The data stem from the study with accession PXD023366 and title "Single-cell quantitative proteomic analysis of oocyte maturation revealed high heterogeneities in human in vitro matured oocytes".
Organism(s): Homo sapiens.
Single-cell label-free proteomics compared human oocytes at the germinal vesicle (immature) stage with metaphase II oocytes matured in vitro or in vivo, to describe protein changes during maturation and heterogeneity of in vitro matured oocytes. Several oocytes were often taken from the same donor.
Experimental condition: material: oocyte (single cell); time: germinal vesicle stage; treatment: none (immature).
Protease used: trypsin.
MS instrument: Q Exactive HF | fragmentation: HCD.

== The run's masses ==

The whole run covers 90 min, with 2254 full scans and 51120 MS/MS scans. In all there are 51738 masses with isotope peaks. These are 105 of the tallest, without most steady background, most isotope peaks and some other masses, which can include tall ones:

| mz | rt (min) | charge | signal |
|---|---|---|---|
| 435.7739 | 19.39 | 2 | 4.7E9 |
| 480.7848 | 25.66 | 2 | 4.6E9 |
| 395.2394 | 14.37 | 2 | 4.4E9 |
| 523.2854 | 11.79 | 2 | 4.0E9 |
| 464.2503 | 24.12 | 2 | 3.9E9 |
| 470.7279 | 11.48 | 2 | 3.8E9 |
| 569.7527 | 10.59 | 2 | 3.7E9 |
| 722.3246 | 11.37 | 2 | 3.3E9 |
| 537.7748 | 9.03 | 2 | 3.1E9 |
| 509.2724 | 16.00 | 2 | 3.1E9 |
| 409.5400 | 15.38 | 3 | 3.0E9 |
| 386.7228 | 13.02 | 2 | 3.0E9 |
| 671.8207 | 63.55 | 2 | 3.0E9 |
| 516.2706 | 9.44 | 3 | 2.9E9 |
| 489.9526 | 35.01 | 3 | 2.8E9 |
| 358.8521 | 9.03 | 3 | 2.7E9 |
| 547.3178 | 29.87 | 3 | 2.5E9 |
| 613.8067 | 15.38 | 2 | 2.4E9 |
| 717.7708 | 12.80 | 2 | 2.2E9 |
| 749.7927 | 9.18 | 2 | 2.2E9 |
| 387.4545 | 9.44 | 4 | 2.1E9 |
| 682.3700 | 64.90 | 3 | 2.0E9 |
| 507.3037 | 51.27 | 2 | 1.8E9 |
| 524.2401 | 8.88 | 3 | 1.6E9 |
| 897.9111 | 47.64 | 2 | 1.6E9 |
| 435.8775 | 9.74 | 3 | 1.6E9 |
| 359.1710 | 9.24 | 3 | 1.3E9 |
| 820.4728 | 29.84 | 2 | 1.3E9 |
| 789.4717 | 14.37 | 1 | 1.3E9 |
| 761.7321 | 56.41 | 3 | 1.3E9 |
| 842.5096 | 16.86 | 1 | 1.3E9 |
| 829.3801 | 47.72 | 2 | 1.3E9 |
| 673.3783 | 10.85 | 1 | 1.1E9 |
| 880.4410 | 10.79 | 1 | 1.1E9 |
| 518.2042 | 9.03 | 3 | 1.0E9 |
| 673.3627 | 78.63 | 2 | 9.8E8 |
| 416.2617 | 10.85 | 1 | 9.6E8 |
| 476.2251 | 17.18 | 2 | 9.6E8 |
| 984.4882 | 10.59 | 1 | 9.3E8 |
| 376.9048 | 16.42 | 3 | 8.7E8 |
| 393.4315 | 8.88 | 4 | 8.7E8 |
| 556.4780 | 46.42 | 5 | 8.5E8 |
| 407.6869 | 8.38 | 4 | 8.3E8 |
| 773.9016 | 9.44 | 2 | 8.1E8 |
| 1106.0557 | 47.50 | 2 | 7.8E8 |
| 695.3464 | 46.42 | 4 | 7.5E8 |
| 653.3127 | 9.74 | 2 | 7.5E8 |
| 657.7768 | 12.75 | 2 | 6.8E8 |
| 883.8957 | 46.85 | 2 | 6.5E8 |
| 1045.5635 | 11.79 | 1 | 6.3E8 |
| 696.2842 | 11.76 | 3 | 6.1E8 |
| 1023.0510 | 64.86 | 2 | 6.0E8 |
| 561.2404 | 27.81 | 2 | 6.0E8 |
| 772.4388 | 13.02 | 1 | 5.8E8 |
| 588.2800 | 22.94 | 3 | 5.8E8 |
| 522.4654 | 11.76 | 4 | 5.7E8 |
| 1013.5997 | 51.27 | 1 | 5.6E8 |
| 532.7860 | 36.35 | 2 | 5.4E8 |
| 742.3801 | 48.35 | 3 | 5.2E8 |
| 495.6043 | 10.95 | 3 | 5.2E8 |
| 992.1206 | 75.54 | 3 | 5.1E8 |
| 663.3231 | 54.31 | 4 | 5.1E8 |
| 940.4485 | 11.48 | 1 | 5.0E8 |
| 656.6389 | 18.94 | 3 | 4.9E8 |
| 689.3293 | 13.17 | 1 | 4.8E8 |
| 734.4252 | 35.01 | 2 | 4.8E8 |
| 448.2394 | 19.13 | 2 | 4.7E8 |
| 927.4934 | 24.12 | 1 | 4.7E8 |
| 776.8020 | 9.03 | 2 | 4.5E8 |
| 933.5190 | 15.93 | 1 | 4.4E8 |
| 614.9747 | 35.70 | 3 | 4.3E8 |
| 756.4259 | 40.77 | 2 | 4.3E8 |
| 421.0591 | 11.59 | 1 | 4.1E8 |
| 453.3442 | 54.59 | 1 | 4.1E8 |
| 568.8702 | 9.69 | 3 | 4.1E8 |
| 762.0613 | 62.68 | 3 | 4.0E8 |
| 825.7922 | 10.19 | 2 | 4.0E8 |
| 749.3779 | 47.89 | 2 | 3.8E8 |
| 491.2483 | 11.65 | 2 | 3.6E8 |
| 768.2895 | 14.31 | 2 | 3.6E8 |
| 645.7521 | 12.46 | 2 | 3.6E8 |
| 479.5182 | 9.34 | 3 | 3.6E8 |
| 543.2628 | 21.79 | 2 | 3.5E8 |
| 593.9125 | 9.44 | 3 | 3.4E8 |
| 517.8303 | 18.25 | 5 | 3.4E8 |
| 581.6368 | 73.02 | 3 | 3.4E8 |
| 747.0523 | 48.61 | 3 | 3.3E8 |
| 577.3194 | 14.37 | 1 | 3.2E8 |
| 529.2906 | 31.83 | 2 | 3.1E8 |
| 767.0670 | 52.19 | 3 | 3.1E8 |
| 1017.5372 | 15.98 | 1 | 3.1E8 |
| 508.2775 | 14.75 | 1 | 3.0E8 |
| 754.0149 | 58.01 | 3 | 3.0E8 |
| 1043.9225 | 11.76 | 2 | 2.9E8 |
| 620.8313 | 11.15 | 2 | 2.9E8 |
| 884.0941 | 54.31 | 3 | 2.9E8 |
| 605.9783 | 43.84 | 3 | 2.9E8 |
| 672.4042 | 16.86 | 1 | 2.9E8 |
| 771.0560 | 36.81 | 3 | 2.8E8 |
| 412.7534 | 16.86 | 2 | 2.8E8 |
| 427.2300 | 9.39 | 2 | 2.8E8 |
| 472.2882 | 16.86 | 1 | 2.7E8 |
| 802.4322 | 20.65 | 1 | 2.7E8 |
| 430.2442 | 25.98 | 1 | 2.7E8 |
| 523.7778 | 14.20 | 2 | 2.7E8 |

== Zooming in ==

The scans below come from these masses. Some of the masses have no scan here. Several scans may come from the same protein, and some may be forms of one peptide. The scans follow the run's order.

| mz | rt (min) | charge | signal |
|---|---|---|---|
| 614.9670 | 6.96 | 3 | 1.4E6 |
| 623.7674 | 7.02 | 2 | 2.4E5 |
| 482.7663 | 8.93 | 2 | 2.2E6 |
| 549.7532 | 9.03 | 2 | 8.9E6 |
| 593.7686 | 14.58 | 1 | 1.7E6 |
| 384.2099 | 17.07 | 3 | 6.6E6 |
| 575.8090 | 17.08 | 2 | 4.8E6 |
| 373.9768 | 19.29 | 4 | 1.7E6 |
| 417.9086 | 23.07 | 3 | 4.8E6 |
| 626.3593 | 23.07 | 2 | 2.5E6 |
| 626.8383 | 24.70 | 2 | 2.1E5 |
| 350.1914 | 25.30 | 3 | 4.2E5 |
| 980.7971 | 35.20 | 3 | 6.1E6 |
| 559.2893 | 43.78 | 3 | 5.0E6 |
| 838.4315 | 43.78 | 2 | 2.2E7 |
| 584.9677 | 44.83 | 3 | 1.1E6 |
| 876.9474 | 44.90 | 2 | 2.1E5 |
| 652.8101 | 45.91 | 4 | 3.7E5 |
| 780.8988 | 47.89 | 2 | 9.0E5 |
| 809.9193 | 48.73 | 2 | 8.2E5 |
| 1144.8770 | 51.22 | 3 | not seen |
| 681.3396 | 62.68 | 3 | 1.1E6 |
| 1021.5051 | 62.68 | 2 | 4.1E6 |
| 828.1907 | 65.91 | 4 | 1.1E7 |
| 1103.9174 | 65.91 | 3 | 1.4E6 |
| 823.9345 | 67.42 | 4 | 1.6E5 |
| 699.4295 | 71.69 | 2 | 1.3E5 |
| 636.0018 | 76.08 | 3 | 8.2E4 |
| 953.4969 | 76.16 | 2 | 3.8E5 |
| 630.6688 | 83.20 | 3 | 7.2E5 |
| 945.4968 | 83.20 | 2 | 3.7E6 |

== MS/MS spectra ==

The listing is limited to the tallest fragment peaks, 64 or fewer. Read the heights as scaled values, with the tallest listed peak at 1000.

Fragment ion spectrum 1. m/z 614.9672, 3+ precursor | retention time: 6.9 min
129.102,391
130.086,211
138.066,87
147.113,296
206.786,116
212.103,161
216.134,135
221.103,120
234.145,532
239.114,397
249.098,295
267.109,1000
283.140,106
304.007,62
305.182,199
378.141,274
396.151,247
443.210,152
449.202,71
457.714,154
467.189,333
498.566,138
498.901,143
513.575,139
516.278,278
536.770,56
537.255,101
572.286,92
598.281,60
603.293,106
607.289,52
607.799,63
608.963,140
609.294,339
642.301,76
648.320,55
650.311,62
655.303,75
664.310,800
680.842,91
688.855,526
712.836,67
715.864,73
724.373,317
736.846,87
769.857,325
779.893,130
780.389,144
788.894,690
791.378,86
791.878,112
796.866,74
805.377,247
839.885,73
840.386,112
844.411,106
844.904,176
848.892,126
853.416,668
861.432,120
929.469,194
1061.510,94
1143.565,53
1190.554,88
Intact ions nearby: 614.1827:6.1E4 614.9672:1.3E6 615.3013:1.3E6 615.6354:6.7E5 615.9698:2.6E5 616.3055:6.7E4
Ion assignments:
147.113  y1 +K
234.145  y2 +S
305.182  y3 +A
516.278  y5 +PN
929.469  y9
688.855  y13²⁺
724.373  y14²⁺ +A
788.894  y15²⁺ +E
853.416  y16²⁺ +E
267.109  b2 +HE
396.151  b3 +E
467.189  b4 +A
457.714  b8²⁺
607.289  b11²⁺ +PTT
664.310  b12²⁺ +N
712.836  b13²⁺ +P
769.857  b14²⁺ +N
805.377  b15²⁺ +A
848.892  b16²⁺ +S
129.102  y1-H2O
130.086  y1-NH3
216.134  y2-H2O
715.864  y14-NH3²⁺
779.893  y15-H2O²⁺
780.389  y15-NH3²⁺
844.411  y16-H2O²⁺
844.904  y16-NH3²⁺
249.098  b2-H2O
378.141  b3-H2O
449.202  b8-NH3²⁺
598.281  b11-H2O²⁺
655.303  b12-H2O²⁺
796.866  b15-NH3²⁺
839.885  b16-H2O²⁺
840.386  b16-NH3²⁺
239.114  a2
608.963  p-H2O³⁺
609.294  p-NH3³⁺
212.103  internal-NP
283.140  internal-PNA
Assignment: HEEAPGHRPTTNPNASK (99%)
Source protein: Cysteine and glycine-rich protein 1 (CSRP1, P21291)

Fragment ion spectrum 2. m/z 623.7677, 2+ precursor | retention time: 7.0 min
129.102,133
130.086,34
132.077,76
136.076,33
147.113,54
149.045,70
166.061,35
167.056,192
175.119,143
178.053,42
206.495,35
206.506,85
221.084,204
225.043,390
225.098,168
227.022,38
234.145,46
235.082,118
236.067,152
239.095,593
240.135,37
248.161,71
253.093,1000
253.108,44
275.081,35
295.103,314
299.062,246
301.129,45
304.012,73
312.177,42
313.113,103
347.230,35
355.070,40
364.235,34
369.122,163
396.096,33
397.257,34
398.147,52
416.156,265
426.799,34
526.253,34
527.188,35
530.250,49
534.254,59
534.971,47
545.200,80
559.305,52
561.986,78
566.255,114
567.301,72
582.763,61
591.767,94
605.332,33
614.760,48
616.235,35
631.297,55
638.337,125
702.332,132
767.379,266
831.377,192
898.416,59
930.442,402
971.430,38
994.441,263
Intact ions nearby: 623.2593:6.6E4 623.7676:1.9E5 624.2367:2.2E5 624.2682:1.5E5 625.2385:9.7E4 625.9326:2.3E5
Ion assignments:
175.119  y1 +R
312.177  y2 +H
530.250  y4 +AM(ox)
631.297  y5 +T
702.332  y6 +A
831.377  y7 +E
994.441  y8 +Y
566.255  y9²⁺ +H
253.093  b2 +DH
416.156  b3 +Y
545.200  b4 +E
616.235  b5 +A
567.301  y5-CH4SO
638.337  y6-CH4SO
767.379  y7-CH4SO
930.442  y8-CH4SO
534.254  y9-CH4SO²⁺
235.082  b2-H2O
398.147  b3-H2O
527.188  b4-H2O
225.098  a2
591.767  p-CH4SO²⁺
614.760  p-H2O²⁺
136.076  immonium Y
Assignment: DHYEATAM(ox)HR (99%)
Source protein: 26S proteasome non-ATPase regulatory subunit 10 (PSMD10, O75832)

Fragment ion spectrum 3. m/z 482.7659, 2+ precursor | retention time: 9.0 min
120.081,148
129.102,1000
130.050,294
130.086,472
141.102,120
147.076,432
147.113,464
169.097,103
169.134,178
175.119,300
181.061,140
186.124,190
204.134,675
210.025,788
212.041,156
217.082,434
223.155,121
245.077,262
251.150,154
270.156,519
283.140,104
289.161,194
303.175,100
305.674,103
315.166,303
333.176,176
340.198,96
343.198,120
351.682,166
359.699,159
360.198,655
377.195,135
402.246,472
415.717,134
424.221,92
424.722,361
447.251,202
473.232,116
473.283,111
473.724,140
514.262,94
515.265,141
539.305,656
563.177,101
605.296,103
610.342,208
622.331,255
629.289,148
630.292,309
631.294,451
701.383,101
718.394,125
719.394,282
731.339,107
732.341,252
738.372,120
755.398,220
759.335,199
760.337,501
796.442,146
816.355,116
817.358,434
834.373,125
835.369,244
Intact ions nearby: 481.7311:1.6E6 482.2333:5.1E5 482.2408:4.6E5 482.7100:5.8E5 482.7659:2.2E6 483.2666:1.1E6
Ion assignments:
175.119  y1 +R
303.175  y2 +Q
360.198  y3 +G
473.283  y4 +I
610.342  y5 +H
305.674  y5²⁺
796.442  y7 +SV
447.251  y8²⁺ +P
169.097  b2 +AP
141.102  a2
Assignment: APSVHIGQR (85%)
Source protein: Astacin-like metalloendopeptidase (ASTL, Q6HA08)

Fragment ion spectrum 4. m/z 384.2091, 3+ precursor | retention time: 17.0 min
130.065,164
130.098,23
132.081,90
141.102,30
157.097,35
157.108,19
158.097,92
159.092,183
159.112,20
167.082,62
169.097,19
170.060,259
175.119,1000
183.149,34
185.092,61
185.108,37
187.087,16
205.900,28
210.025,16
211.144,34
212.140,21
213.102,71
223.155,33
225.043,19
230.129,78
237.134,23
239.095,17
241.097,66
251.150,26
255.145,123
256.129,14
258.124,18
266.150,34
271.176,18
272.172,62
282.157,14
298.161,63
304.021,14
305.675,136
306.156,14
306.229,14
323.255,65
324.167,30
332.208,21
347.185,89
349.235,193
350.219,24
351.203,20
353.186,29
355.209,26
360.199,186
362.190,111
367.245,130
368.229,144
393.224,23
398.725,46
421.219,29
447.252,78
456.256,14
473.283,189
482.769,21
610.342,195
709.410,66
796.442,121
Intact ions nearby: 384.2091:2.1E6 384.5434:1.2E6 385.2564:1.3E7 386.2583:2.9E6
Relative to scan 3, the neutral mass is about 186.09 Da heavier. Recurring here: scan 3's y1, y3, y4, y5, y5²⁺, y7 and y8²⁺.
Ion assignments:
175.119  y1 +R
360.199  y3 +GQ
473.283  y4 +I
610.342  y5 +H
305.675  y5²⁺
709.410  y6 +V
355.209  y6²⁺
796.442  y7 +S
398.725  y7²⁺
447.252  y8²⁺ +P
482.769  y9²⁺ +A
258.124  b2 +WA
157.108  y1-H2O
456.256  y4-NH3
230.129  a2
141.102  internal-AP-CO
157.097  internal-PS-CO
167.082  internal-PS-H2O
169.097  internal-AP
185.092  internal-PS
223.155  internal-HI-CO
237.134  internal-VH
251.150  internal-HI
256.129  internal-APS
306.156  internal-SVH-H2O
324.167  internal-SVH
350.219  internal-VHI
421.219  internal-PSVH
159.092  immonium W
Assignment: WAPSVHIGQR (99%)
Source protein: Astacin-like metalloendopeptidase (ASTL, Q6HA08)

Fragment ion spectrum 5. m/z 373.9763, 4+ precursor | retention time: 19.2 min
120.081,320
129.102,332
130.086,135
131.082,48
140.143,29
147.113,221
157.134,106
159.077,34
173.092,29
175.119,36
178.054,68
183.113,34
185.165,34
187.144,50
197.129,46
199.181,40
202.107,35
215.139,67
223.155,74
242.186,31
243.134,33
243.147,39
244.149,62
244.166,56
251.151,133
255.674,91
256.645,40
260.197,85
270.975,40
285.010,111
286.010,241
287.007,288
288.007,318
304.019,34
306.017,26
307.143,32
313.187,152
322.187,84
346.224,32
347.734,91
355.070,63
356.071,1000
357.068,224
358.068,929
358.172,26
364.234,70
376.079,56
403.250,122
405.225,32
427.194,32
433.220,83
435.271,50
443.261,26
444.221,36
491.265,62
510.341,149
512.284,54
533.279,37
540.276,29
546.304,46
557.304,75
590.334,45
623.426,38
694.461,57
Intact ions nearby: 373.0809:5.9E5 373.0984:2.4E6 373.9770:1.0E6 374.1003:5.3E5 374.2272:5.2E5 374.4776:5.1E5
Ion assignments:
147.113  y1 +K
260.197  y2 +I
187.144  y3²⁺ +I
510.341  y4 +H
255.674  y4²⁺
623.426  y5 +I
694.461  y6 +A
347.734  y6²⁺
242.186  b2 +LK
443.261  b5 +GSG
557.304  b6 +N
129.102  y1-H2O
130.086  y1-NH3
403.250  y7-H2O²⁺
540.276  b6-NH3
Assignment: LKGSGNLEAIHIIK (99%)
Source protein: T-complex protein 1 subunit beta (CCT2, P78371)

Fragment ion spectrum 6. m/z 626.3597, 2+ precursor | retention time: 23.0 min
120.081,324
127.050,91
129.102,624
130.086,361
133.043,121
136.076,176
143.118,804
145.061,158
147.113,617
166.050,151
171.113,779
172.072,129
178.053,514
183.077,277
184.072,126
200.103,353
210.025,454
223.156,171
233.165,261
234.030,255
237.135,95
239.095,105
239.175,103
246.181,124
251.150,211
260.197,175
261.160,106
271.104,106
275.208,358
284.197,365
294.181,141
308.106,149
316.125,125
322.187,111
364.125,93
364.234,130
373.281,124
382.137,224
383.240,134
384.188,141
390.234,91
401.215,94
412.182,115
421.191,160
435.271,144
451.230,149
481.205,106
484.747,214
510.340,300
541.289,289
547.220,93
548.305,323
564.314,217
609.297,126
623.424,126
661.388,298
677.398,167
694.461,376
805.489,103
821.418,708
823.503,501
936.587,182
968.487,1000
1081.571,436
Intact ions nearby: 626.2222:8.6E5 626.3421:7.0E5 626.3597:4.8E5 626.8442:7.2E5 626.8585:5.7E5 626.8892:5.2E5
Against scan 5, the neutral mass is about 241.17 Da lighter. Shared peaks include that scan's y1, y2, y4, y5 and y6. Shifted by that mass: scan 5's b6 to 316.125 (b4 here).
Ion assignments:
147.113  y1 +K
260.197  y2 +I
373.281  y3 +I
510.340  y4 +H
623.424  y5 +I
694.461  y6 +A
823.503  y7 +E
936.587  y8 +L
145.061  b2 +GS
316.125  b4 +GN
129.102  y1-H2O
130.086  y1-NH3
805.489  y7-H2O
127.050  b2-H2O
184.072  b3-H2O
412.182  b5-NH3
322.187  internal-AIH
364.234  internal-IHI
435.271  internal-AIHI
451.230  internal-EAIH
Assignment: GSGNLEAIHIIK (99%)
Source protein: T-complex protein 1 subunit beta (CCT2, P78371)

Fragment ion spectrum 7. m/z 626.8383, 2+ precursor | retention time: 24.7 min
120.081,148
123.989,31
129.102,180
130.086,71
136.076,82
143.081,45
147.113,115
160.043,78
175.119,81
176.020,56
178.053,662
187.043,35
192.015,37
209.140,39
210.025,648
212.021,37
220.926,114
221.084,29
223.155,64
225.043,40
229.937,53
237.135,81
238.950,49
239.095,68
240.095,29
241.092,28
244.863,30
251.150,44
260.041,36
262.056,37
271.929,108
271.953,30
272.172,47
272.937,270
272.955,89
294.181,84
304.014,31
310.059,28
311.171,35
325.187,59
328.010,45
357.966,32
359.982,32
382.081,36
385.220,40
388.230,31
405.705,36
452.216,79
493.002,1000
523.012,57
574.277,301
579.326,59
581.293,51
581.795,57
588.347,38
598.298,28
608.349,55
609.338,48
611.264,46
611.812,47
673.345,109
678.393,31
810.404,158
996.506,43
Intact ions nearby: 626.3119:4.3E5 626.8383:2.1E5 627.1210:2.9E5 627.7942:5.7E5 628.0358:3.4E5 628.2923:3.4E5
Ion assignments:
175.119  y1 +R
574.277  y5
673.345  y6 +V
810.404  y7 +H
405.705  y7²⁺
996.506  y9 +SV
143.081  b2 +AA
579.326  b6
678.393  b7 +V
388.230  b8²⁺ +P
325.187  b4-H2O
Assignment: AALSVHVPGMNR isolated at M+1 (99%)
Source protein: Lysine-specific histone demethylase 2 (KDM1B, Q8NB78)

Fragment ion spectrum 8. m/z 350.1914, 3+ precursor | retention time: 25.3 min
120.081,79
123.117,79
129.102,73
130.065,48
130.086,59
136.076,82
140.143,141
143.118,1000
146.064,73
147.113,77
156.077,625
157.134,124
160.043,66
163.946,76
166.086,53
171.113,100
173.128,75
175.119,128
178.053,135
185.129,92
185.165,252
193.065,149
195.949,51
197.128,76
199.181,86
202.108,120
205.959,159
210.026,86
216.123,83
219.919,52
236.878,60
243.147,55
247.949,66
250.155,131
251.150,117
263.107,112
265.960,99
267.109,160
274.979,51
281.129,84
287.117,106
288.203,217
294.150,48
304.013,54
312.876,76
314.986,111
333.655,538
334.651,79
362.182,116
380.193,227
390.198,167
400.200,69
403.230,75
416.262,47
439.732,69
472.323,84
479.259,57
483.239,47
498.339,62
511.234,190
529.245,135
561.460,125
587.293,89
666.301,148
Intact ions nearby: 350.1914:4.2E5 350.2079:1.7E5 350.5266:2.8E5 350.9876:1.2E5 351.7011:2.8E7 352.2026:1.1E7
Ion assignments:
156.077  y1 +H
287.117  y2 +M
400.200  y3 +L
529.245  y4 +E
666.301  y5 +H
333.655  y5²⁺
390.198  y6²⁺ +L
439.732  y7²⁺ +V
171.113  b2 +GI
511.234  y4-H2O
143.118  a2
362.182  internal-LHE-H2O
380.193  internal-LHE
479.259  internal-VLHE
Assignment: GIVLHELMH (99%)
Source protein: Astacin-like metalloendopeptidase (ASTL, Q6HA08)

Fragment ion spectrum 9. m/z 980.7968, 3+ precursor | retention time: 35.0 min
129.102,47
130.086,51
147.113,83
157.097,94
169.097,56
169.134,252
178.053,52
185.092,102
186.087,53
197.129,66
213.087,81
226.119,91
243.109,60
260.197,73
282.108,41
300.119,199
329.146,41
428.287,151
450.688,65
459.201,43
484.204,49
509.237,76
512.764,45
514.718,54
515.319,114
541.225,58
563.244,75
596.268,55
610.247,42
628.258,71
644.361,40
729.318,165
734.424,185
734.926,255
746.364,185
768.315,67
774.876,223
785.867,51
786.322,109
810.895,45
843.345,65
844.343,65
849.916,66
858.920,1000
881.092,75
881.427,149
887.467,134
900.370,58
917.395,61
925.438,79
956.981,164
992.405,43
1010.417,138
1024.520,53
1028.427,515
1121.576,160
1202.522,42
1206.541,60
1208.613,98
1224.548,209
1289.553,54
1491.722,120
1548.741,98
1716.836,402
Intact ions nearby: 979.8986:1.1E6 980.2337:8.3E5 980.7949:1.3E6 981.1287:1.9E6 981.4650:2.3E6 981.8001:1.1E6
Ion assignments:
147.113  y1 +K
260.197  y2 +L
428.287  y4 +PA
515.319  y5 +S
644.361  y6 +E
887.467  y8 +GW
1024.520  y9 +H
512.764  y9²⁺
1121.576  y10 +P
1208.613  y11 +S
1491.722  y14 +PGE
746.364  y14²⁺
1548.741  y15 +G
774.876  y15²⁺
1716.836  y17 +PA
858.920  y17²⁺
956.981  y19²⁺ +PV
881.092  y28³⁺
185.092  b2 +SP
300.119  b3 +D
484.204  b5 +PS
541.225  b6 +G
628.258  b7 +S
786.322  b9 +SA
843.345  b10 +G
900.370  b11 +G
1028.427  b12 +Q
1224.548  b14 +PV
129.102  y1-H2O
130.086  y1-NH3
849.916  y17-H2O²⁺
282.108  b3-H2O
610.247  b7-H2O
768.315  b9-H2O
1010.417  b12-H2O
1206.541  b14-H2O
157.097  a2
169.097  internal-PA
169.134  internal-PV-CO
186.087  internal-GQ
197.129  internal-PV
213.087  internal-PD
226.119  internal-QP
243.109  internal-GGQ
329.146  internal-PSGS
509.237  internal-PAGPGE
844.343  b10 13C
881.427  y28³⁺ 13C
Assignment: SPDPSGSSAGGQPVPAGPGESPHGWESPALK (75%) / PSDPSGSSAGGQPVPAGPGESPHGWESPALK (20%)
Source protein: Astacin-like metalloendopeptidase (ASTL, Q6HA08), if the peptide is right

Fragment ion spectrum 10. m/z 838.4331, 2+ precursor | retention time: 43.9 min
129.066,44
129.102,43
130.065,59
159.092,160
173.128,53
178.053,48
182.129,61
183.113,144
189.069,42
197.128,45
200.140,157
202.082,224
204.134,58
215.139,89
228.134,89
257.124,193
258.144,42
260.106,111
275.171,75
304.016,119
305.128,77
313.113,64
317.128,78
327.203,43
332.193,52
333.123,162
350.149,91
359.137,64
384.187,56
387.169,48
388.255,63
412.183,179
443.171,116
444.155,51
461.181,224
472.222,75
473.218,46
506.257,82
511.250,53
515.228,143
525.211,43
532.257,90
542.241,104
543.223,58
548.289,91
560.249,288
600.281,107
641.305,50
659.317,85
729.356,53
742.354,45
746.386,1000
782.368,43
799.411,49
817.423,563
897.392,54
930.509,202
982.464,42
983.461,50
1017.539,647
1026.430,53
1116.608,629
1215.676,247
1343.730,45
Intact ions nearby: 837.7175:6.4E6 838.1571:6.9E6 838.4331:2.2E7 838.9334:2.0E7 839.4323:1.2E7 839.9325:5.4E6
Ion assignments:
275.171  y2 +QK
388.255  y3 +L
548.289  y4 +C(cam)
746.386  y6 +PT
817.423  y7 +A
930.509  y8 +L
1017.539  y9 +S
1116.608  y10 +V
1215.676  y11 +V
1343.730  y12 +Q
202.082  b3 +SGG
333.123  b4 +M
461.181  b5 +Q
560.249  b6 +V
659.317  b7 +V
129.102  y1-H2O
258.144  y2-NH3
729.356  y6-NH3
799.411  y7-H2O
443.171  b5-H2O
444.155  b5-NH3
542.241  b6-H2O
543.223  b6-NH3
641.305  b7-H2O
305.128  a4
532.257  a6
189.069  internal-GM
200.140  internal-QV-CO
228.134  internal-QV
260.106  internal-MQ
317.128  internal-GMQ
327.203  internal-QVV
359.137  internal-PTC(cam)
472.222  internal-PTC(cam)L
600.281  internal-PTC(cam)LQ
Assignment: SGGMQVVSLAPTC(cam)LQK (99%)
Source protein: Astacin-like metalloendopeptidase (ASTL, Q6HA08)

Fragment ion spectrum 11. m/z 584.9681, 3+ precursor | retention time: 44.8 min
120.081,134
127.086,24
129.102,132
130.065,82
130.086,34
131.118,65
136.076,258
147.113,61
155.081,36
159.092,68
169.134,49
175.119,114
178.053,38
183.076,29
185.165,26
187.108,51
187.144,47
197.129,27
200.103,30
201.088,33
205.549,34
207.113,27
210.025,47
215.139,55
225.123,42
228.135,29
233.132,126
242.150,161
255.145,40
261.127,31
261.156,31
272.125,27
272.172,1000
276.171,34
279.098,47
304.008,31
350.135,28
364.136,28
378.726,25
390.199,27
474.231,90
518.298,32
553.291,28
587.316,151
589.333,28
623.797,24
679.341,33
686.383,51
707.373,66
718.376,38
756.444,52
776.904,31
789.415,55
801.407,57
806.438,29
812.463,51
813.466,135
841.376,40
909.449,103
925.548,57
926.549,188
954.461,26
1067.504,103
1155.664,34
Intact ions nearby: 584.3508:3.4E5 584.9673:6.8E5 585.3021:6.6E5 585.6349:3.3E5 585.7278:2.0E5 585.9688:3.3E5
Ion assignments:
175.119  y1 +R
272.172  y2 +P
474.231  y4 +SD
587.316  y5 +L
686.383  y6 +V
801.407  y7 +D
276.171  b2 +FK
518.298  b4 +EI
589.333  b5 +A
718.376  b6 +E
789.415  b7 +A
1067.504  b9 +YD
255.145  y2-NH3
183.076  internal-AE-H2O
201.088  internal-AE
272.125  internal-AEA
279.098  internal-YD
350.135  internal-AYD
120.081  immonium F
136.076  immonium Y
Assignment: FKEIAEAYDVLSDPR (99%)
Source protein: DnaJ homolog subfamily B member 1 (DNAJB1, P25685)

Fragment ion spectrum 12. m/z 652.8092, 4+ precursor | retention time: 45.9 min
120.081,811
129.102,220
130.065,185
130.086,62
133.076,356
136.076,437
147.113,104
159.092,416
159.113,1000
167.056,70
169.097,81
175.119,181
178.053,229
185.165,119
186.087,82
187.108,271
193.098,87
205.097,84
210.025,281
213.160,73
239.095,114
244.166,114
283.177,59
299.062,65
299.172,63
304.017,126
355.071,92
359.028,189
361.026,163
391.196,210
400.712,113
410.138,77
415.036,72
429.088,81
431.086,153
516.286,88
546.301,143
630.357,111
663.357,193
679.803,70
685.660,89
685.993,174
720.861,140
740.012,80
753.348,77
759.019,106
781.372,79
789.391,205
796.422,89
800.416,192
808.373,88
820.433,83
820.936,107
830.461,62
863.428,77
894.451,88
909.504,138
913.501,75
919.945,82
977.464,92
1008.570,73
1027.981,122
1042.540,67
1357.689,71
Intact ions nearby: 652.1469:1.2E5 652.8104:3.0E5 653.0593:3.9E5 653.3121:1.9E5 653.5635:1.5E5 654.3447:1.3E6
Ion assignments:
175.119  y1 +R
516.286  y4 +NQV
663.357  y5 +F
800.416  y6 +H
400.712  y6²⁺
913.501  y7 +I
1042.540  y8 +E
720.861  y12²⁺
789.391  y13²⁺ +H
919.945  y15²⁺ +NF
977.464  y16²⁺ +D
1027.981  y17²⁺ +T
685.660  y17³⁺
740.012  y18³⁺ +Y
759.019  y19³⁺ +G
187.108  b2 +SV
391.196  b4 +FG
169.097  b2-H2O
159.113  a2
205.097  internal-FG
120.081  immonium F
136.076  immonium Y
685.993  y17³⁺ 13C
Assignment: SVFGYTDNFHGGHFEIHFNQVR (99%)
Source protein: Acyl-CoA dehydrogenase family member 11 (ACAD11, Q709F0)

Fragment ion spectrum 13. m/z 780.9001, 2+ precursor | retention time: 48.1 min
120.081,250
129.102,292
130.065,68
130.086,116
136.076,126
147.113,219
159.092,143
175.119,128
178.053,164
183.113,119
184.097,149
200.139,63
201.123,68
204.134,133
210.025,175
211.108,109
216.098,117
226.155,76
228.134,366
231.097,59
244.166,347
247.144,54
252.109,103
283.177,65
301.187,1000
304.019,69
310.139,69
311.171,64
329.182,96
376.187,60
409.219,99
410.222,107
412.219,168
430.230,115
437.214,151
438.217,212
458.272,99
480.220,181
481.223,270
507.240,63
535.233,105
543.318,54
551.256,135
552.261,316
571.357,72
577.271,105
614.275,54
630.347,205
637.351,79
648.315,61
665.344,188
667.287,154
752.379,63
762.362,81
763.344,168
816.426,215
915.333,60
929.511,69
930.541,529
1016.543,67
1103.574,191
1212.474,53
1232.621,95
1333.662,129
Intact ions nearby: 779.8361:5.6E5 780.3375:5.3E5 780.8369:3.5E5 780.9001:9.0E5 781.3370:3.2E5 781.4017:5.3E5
Ion assignments:
147.113  y1 +K
204.134  y2 +G
301.187  y3 +P
430.230  y4 +E
543.318  y5 +L
630.347  y6 +S
816.426  y7 +W
929.511  y8 +L
1016.543  y9 +S
1103.574  y10 +S
1232.621  y11 +E
1333.662  y12 +T
228.134  b2 +IN
329.182  b3 +T
129.102  y1-H2O
130.086  y1-NH3
283.177  y3-H2O
412.219  y4-H2O
211.108  b2-NH3
311.171  b3-H2O
614.275  b6-H2O
200.139  a2
159.092  immonium W
Assignment: INTESSLWSLEPGK (99%)
Source protein: NudC domain-containing protein 3 (NUDCD3, Q8IVD9)

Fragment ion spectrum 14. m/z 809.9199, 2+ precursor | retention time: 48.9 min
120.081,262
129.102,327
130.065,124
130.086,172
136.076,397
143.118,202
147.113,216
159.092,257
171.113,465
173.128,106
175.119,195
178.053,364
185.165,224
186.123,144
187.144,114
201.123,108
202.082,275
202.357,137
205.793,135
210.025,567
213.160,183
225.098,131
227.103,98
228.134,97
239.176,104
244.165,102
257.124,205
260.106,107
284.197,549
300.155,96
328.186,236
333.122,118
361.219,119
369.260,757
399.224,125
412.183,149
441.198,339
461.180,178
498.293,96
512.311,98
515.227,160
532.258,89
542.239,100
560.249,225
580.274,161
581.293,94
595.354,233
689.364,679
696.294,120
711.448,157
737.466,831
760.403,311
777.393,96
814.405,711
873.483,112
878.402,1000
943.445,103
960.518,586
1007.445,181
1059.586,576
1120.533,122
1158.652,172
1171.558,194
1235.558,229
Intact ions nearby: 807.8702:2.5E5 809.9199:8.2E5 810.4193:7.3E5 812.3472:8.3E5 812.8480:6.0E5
Compared with scan 10, the neutral mass is about 57.03 Da lighter. The peaks in common include scan 10's b3, b4, b5 and b6. Moved by the same mass: that scan's y6 to 689.364, y7 to 760.403, y8 to 873.483, y9 to 960.518, y10 to 1059.586.
Ion assignments:
147.113  y1 +K
689.364  y6
760.403  y7 +A
873.483  y8 +L
960.518  y9 +S
1059.586  y10 +V
1158.652  y11 +V
202.082  b3 +SGG
333.122  b4 +M
461.180  b5 +Q
560.249  b6 +V
129.102  y1-H2O
130.086  y1-NH3
542.239  b6-H2O
532.258  a6
Assignment: SGGMQVVSLAPTCLQK (99%)
Source protein: Astacin-like metalloendopeptidase (ASTL, Q6HA08)

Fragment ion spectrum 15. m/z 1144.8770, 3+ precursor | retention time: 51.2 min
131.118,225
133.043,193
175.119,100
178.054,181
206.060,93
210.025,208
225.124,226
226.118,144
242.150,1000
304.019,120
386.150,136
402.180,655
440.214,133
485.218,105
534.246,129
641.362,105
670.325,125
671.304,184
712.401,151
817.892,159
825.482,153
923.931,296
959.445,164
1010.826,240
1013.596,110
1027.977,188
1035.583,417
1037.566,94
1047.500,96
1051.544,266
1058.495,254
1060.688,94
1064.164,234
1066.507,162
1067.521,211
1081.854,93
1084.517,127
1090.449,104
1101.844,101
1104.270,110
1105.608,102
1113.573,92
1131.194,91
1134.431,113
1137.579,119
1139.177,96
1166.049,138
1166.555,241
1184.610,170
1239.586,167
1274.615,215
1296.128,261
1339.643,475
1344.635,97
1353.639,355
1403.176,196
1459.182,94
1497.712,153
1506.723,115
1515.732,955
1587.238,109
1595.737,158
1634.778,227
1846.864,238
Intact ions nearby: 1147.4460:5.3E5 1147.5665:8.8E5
Ion assignments:
175.119  y1 +R
534.246  y4 +AC(cam)Q
671.304  y5 +H
1339.643  y11
670.325  y11²⁺
1497.712  y13 +GT
1634.778  y14 +H
817.892  y14²⁺
1846.864  y16 +PD
923.931  y16²⁺
959.445  y17²⁺ +A
1027.977  y18²⁺ +H
1084.517  y19²⁺ +L
1166.049  y20²⁺ +Y
1239.586  y21²⁺ +F
1296.128  y22²⁺ +L
1353.639  y23²⁺ +D
1403.176  y24²⁺ +V
1515.732  y26²⁺ +PQ
1010.826  y26³⁺
1595.737  y27²⁺ +C(cam)
1064.164  y27³⁺
242.150  b2 +LQ
402.180  b3 +C(cam)
1344.635  y23-H2O²⁺
1506.723  y26-H2O²⁺
1587.238  y27-NH3²⁺
225.124  b2-NH3
226.118  internal-PQ
386.150  internal-QC(cam)P
440.214  internal-PQVD
485.218  internal-C(cam)PQV
133.043  immonium C(cam)
1166.555  y20²⁺ 13C
Assignment: LQC(cam)PQVDLFYLHAPDHGTPVEETLHAC(cam)QR isolated at M+1 (85%) / LQC(cam)PQ(deam)VDLFYLHAPDHGTPVEETLHAC(cam)QR (5%)
Source protein: Aflatoxin B1 aldehyde reductase member 2 (AKR7A2, O43488)

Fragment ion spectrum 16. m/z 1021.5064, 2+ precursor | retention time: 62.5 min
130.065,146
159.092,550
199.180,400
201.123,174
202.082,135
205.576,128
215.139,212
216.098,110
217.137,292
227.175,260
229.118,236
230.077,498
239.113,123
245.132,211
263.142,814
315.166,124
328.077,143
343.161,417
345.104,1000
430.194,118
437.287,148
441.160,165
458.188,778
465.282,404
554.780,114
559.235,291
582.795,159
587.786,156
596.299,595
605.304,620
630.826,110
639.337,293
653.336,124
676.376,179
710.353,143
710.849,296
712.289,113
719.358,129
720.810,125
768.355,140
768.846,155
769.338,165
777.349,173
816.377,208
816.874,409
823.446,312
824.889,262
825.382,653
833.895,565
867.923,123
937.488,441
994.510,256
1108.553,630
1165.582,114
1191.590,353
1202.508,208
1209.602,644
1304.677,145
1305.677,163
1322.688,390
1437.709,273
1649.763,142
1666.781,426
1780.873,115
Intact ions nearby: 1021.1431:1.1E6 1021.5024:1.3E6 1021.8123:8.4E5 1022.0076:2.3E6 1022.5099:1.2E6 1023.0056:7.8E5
Ion assignments:
263.142  y2 +ML
227.175  b2 +II
465.282  b4 +TH
676.376  b6 +PN
823.446  b7 +F
937.488  b8 +N
994.510  b9 +G
1108.553  b10 +N
554.780  b10²⁺
1209.602  b11 +T
1322.688  b12 +L
1437.709  b13 +D
719.358  b13²⁺
1666.781  b15 +ND
833.895  b15²⁺
245.132  y2-H2O
816.377  y7-NH3
1191.590  b11-H2O
596.299  b11-H2O²⁺
1304.677  b12-H2O
653.336  b12-NH3²⁺
710.353  b13-H2O²⁺
710.849  b13-NH3²⁺
1649.763  b15-NH3
824.889  b15-H2O²⁺
825.382  b15-NH3²⁺
199.180  a2
437.287  a4
201.123  internal-LD-CO
202.082  internal-DN-CO
215.139  internal-IT
216.098  internal-NT
229.118  internal-LD
230.077  internal-DN
239.113  internal-TH
343.161  internal-LDN
345.104  internal-DND
458.188  internal-LDND
1305.677  b12-H2O 13C
Assignment: IITHPNFNGNTLDNDIML (99%)
Source protein: Trypsin (P00761, Sus scrofa), a common contaminant

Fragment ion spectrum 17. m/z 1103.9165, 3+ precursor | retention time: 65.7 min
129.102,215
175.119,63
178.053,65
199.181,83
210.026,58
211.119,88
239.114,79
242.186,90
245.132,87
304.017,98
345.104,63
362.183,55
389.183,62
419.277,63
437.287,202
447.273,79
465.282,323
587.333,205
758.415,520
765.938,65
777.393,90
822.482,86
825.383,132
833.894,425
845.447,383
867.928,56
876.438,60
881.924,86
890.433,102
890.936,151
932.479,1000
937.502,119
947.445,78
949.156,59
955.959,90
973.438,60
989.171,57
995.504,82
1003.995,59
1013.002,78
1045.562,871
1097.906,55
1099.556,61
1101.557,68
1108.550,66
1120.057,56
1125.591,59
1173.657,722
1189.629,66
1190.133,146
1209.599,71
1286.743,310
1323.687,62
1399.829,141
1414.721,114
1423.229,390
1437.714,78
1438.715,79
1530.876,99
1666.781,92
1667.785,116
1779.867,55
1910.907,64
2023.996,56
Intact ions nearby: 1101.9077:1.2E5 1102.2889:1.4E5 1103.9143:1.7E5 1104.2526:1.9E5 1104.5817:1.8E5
Compared with scan 16, this peptide measures about 1267.73 Da heavier. The peaks in common include scan 16's b4, b10, b11, b13, b15 and b15²⁺. Moved by the same mass: that scan's y2 to 1530.876 (y14 here).
Ion assignments:
175.119  y1 +R
758.415  y7
845.447  y8 +S
932.479  y9 +S
1045.562  y10 +L
1173.657  y11 +K
587.333  y11²⁺
1286.743  y12 +I
1399.829  y13 +L
1530.876  y14 +M
765.938  y14²⁺
822.482  y15²⁺ +I
1423.229  y26²⁺
465.282  b4
1108.550  b10
1209.599  b11 +T
1437.714  b13 +LD
1666.781  b15 +ND
833.894  b15²⁺
1779.867  b16 +I
890.433  b16²⁺
1910.907  b17 +M
955.959  b17²⁺
2023.996  b18 +L
1189.629  b21²⁺ +IKL
1414.721  y26-NH3²⁺
447.273  b4-H2O
825.383  b15-NH3²⁺
881.924  b16-NH3²⁺
947.445  b17-NH3²⁺
1003.995  b18-NH3²⁺
199.181  a2
437.287  a4
1097.906  p-H2O³⁺
211.119  internal-TH-CO
239.114  internal-TH
242.186  internal-IK
245.132  internal-IM
345.104  internal-DND
890.936  b16²⁺ 13C
1190.133  b21²⁺ 13C
1438.715  b13 13C
1667.785  b15 13C
Assignment: IITHPNFNGNTLDNDIMLIKLSSPATLNSR (99%)
Source protein: Trypsin (P00761, Sus scrofa), a common contaminant

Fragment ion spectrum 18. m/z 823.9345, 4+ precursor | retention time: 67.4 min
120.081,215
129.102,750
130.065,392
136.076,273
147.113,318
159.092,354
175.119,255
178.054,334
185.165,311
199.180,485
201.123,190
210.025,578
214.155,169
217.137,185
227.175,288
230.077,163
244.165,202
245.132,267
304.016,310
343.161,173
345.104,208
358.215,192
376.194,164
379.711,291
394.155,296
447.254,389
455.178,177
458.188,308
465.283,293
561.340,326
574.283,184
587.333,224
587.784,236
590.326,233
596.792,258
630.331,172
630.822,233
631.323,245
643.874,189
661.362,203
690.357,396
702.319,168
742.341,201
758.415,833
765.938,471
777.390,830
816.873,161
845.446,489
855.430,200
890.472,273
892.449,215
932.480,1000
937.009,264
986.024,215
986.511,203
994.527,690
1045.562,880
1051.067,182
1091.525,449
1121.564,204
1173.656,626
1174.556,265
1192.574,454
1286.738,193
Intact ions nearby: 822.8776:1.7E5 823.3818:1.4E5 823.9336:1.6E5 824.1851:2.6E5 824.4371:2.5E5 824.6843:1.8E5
Ion assignments:
175.119  y1 +R
376.194  y3 +NS
590.326  y5 +TL
661.362  y6 +A
758.415  y7 +P
379.711  y7²⁺
845.446  y8 +S
932.480  y9 +S
1045.562  y10 +L
1173.656  y11 +K
587.333  y11²⁺
1286.738  y12 +I
643.874  y12²⁺
765.938  y14²⁺ +ML
937.009  y17²⁺ +NDI
1051.067  y19²⁺ +LD
227.175  b2 +II
465.283  b4 +TH
1091.525  b10
1192.574  b11 +T
596.792  b11²⁺
1174.556  b11-H2O
587.784  b11-H2O²⁺
816.873  b15-NH3²⁺
199.180  a2
201.123  internal-LS
217.137  internal-IM-CO
230.077  internal-DN
245.132  internal-IM
343.161  internal-LDN
345.104  internal-DND
358.215  internal-IML
458.188  internal-LDND
120.081  immonium F
Assignment: IITHPNFNGN(-nh3)TLDNDIMLIKLSSPATLNSR (25%) / IITHPN(-nh3)FNGNTLDNDIMLIKLSSPATLNSR (25%) / IITHPNFN(-nh3)GNTLDNDIMLIKLSSPATLNSR (25%)
Source protein: Trypsin (P00761, Sus scrofa), a common contaminant, if the peptide is right

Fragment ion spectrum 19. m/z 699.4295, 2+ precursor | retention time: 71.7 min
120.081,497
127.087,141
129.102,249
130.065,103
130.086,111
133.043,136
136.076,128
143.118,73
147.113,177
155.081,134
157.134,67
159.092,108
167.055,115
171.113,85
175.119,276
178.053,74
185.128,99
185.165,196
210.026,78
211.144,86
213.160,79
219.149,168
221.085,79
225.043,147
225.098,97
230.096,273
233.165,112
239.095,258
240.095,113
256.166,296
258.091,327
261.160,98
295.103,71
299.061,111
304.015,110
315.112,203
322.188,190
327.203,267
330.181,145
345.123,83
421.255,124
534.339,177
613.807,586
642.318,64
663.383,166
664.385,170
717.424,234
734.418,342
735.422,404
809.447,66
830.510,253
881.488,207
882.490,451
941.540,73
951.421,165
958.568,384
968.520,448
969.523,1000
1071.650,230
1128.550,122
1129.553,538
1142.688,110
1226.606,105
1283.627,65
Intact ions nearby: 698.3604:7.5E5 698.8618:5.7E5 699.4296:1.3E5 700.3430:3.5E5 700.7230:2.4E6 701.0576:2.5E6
Ion assignments:
175.119  y1 +R
717.424  y6
830.510  y7 +I
958.568  y8 +Q
1071.650  y9 +L
1142.688  y10 +A
256.166  b3 +AAL
327.203  b4 +A
941.540  y8-NH3
Assignment: AALALQITNLLTR (99%)
Source protein: DNA polymerase subunit gamma-1 (POLG, P54098)
Looks chimeric with: LGPC(cam)SFAELVFR/2 at m/z 698.36, with b2 171.113, y2 322.188, y3 421.255, y4 534.339, y5 663.383, y6 734.418, y7 881.488, y8 968.520, y9 1128.550

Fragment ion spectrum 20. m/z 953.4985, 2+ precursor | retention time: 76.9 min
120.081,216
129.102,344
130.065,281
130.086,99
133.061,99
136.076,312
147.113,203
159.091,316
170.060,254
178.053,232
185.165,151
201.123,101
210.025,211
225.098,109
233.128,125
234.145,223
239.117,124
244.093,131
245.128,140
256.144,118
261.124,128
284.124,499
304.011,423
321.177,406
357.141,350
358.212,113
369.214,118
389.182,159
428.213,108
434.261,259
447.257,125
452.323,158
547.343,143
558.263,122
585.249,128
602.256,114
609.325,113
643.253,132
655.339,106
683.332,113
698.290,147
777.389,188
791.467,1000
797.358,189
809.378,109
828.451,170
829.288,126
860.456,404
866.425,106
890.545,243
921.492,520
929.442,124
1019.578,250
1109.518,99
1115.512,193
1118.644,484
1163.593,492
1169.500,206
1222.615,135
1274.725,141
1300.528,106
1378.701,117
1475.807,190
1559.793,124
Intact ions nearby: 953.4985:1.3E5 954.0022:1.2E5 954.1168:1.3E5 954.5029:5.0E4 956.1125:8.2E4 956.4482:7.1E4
Ion assignments:
147.113  y1 +K
234.145  y2 +S
321.177  y3 +S
434.261  y4 +L
547.343  y5 +L
791.467  y7 +PF
1019.578  y9 +EV
1118.644  y10 +V
1274.725  y12 +GV
1475.807  y15 +GGS
860.456  y17²⁺ +PM(ox)
1115.512  b11
129.102  y1-H2O
130.086  y1-NH3
828.451  y17-CH4SO²⁺
256.144  a2
921.492  p-CH4SO²⁺
358.212  internal-PFL
120.081  immonium F
159.091  immonium W
Assignment: WPM(ox)GGSGVVEVPFLLSSK (99%)
Source protein: Astacin-like metalloendopeptidase (ASTL, Q6HA08)

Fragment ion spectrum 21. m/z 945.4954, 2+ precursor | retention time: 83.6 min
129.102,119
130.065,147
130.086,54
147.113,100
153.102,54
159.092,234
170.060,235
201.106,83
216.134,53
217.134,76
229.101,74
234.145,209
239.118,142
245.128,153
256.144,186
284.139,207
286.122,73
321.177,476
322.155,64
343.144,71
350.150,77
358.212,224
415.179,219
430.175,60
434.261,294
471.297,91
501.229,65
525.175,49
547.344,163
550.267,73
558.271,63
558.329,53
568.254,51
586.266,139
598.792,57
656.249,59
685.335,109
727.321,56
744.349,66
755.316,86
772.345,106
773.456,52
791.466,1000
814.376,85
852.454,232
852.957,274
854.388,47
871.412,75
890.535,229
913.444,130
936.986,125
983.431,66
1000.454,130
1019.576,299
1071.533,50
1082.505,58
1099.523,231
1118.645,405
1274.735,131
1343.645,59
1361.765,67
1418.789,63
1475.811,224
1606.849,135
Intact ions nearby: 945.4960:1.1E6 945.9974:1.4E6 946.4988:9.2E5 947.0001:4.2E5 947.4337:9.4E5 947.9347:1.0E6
Compared with scan 20, this peptide measures about 16.01 Da lighter. The peaks in common include that scan's y3, y4, y5, y7, y9, y10, y12 and y15. Moved by the same mass, divided by the ion's charge: scan 20's b11 to 1099.523, y17²⁺ to 852.454.
Ion assignments:
147.113  y1 +K
234.145  y2 +S
321.177  y3 +S
434.261  y4 +L
547.344  y5 +L
791.466  y7 +PF
890.535  y8 +V
1019.576  y9 +E
1118.645  y10 +V
1274.735  y12 +GV
1361.765  y13 +S
1418.789  y14 +G
1475.811  y15 +G
1606.849  y16 +M
852.454  y17²⁺ +P
284.139  b2 +WP
415.179  b3 +M
772.345  b8
871.412  b9 +V
1000.454  b10 +E
1099.523  b11 +V
1343.645  b13 +PF
129.102  y1-H2O
130.086  y1-NH3
216.134  y2-H2O
773.456  y7-H2O
256.144  a2
744.349  a8
1071.533  a11
936.986  p-NH3²⁺
201.106  internal-PM-CO
217.134  internal-PF-CO
229.101  internal-PM
245.128  internal-PF
286.122  internal-PMG
343.144  internal-PMGG
358.212  internal-PFL
430.175  internal-PMGGS
471.297  internal-PFLL
558.329  internal-PFLLS
159.092  immonium W
852.957  y17²⁺ 13C
Assignment: WPMGGSGVVEVPFLLSSK (99%)
Source protein: Astacin-like metalloendopeptidase (ASTL, Q6HA08)

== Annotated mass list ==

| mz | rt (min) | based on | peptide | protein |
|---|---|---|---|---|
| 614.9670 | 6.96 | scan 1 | HEEAPGHRPTTNPNASK | CSRP1 |
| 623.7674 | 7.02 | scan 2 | DHYEATAM(ox)HR | PSMD10 |
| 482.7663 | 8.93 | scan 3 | APSVHIGQR | ASTL |
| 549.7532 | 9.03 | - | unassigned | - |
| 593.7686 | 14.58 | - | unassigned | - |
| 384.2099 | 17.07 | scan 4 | WAPSVHIGQR | ASTL |
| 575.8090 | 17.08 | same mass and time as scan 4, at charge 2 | WAPSVHIGQR | ASTL |
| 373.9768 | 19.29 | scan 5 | LKGSGNLEAIHIIK | CCT2 |
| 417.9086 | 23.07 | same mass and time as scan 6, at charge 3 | GSGNLEAIHIIK | CCT2 |
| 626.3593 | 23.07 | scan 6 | GSGNLEAIHIIK | CCT2 |
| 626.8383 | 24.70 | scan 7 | AALSVHVPGMNR isolated at M+1 | KDM1B |
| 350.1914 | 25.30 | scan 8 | GIVLHELMH | ASTL |
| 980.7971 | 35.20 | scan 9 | SPDPSGSSAGGQPVPAGPGESPHGWESPALK (uncertain) | ASTL, if the peptide is right |
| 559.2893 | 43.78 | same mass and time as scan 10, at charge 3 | SGGMQVVSLAPTC(cam)LQK | ASTL |
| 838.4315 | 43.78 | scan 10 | SGGMQVVSLAPTC(cam)LQK | ASTL |
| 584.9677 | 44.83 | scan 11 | FKEIAEAYDVLSDPR | DNAJB1 |
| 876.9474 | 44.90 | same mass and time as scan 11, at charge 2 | FKEIAEAYDVLSDPR | DNAJB1 |
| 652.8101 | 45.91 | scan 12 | SVFGYTDNFHGGHFEIHFNQVR | ACAD11 |
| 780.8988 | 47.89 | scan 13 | INTESSLWSLEPGK | NUDCD3 |
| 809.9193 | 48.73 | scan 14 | SGGMQVVSLAPTCLQK | ASTL |
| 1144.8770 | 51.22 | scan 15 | LQC(cam)PQVDLFYLHAPDHGTPVEETLHAC(cam)QR isolated at M+1 (modification uncertain) | AKR7A2 |
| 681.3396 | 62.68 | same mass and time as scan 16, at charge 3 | IITHPNFNGNTLDNDIML | Trypsin (P00761) of Sus scrofa, a contaminant |
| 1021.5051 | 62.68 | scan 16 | IITHPNFNGNTLDNDIML | Trypsin (P00761) of Sus scrofa, a contaminant |
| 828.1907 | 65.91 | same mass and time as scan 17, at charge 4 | IITHPNFNGNTLDNDIMLIKLSSPATLNSR | Trypsin (P00761) of Sus scrofa, a contaminant |
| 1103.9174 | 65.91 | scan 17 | IITHPNFNGNTLDNDIMLIKLSSPATLNSR | Trypsin (P00761) of Sus scrofa, a contaminant |
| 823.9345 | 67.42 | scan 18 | IITHPNFNGN(-nh3)TLDNDIMLIKLSSPATLNSR (only a guess) | Trypsin (P00761) of Sus scrofa, a contaminant, if the peptide is right |
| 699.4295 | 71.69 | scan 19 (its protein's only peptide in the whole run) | AALALQITNLLTR | POLG (rests on one peptide) |
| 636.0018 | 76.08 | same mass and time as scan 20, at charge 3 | WPM(ox)GGSGVVEVPFLLSSK | ASTL |
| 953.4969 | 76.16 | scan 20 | WPM(ox)GGSGVVEVPFLLSSK | ASTL |
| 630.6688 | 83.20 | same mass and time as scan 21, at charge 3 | WPMGGSGVVEVPFLLSSK | ASTL |
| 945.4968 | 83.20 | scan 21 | WPMGGSGVVEVPFLLSSK | ASTL |

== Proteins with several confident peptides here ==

- Scans 3, 4, 8, 10, 14, 20 and 21: 5 peptides of Astacin-like metalloendopeptidase (ASTL, Q6HA08). These scans cover residues 94-111, 160-175, 178-186 and 255-264 of its 431 residues. Scan 9 may belong here too.
- Scans 5 and 6: 2 peptides of T-complex protein 1 subunit beta (CCT2, P78371). These scans cover residues 190-203 of its 535 residues.
- Scans 16 and 17: 2 peptides of Trypsin (P00761, Sus scrofa), a common contaminant. These scans cover residues 78-107 of its 231 residues. Scan 18 may belong here too.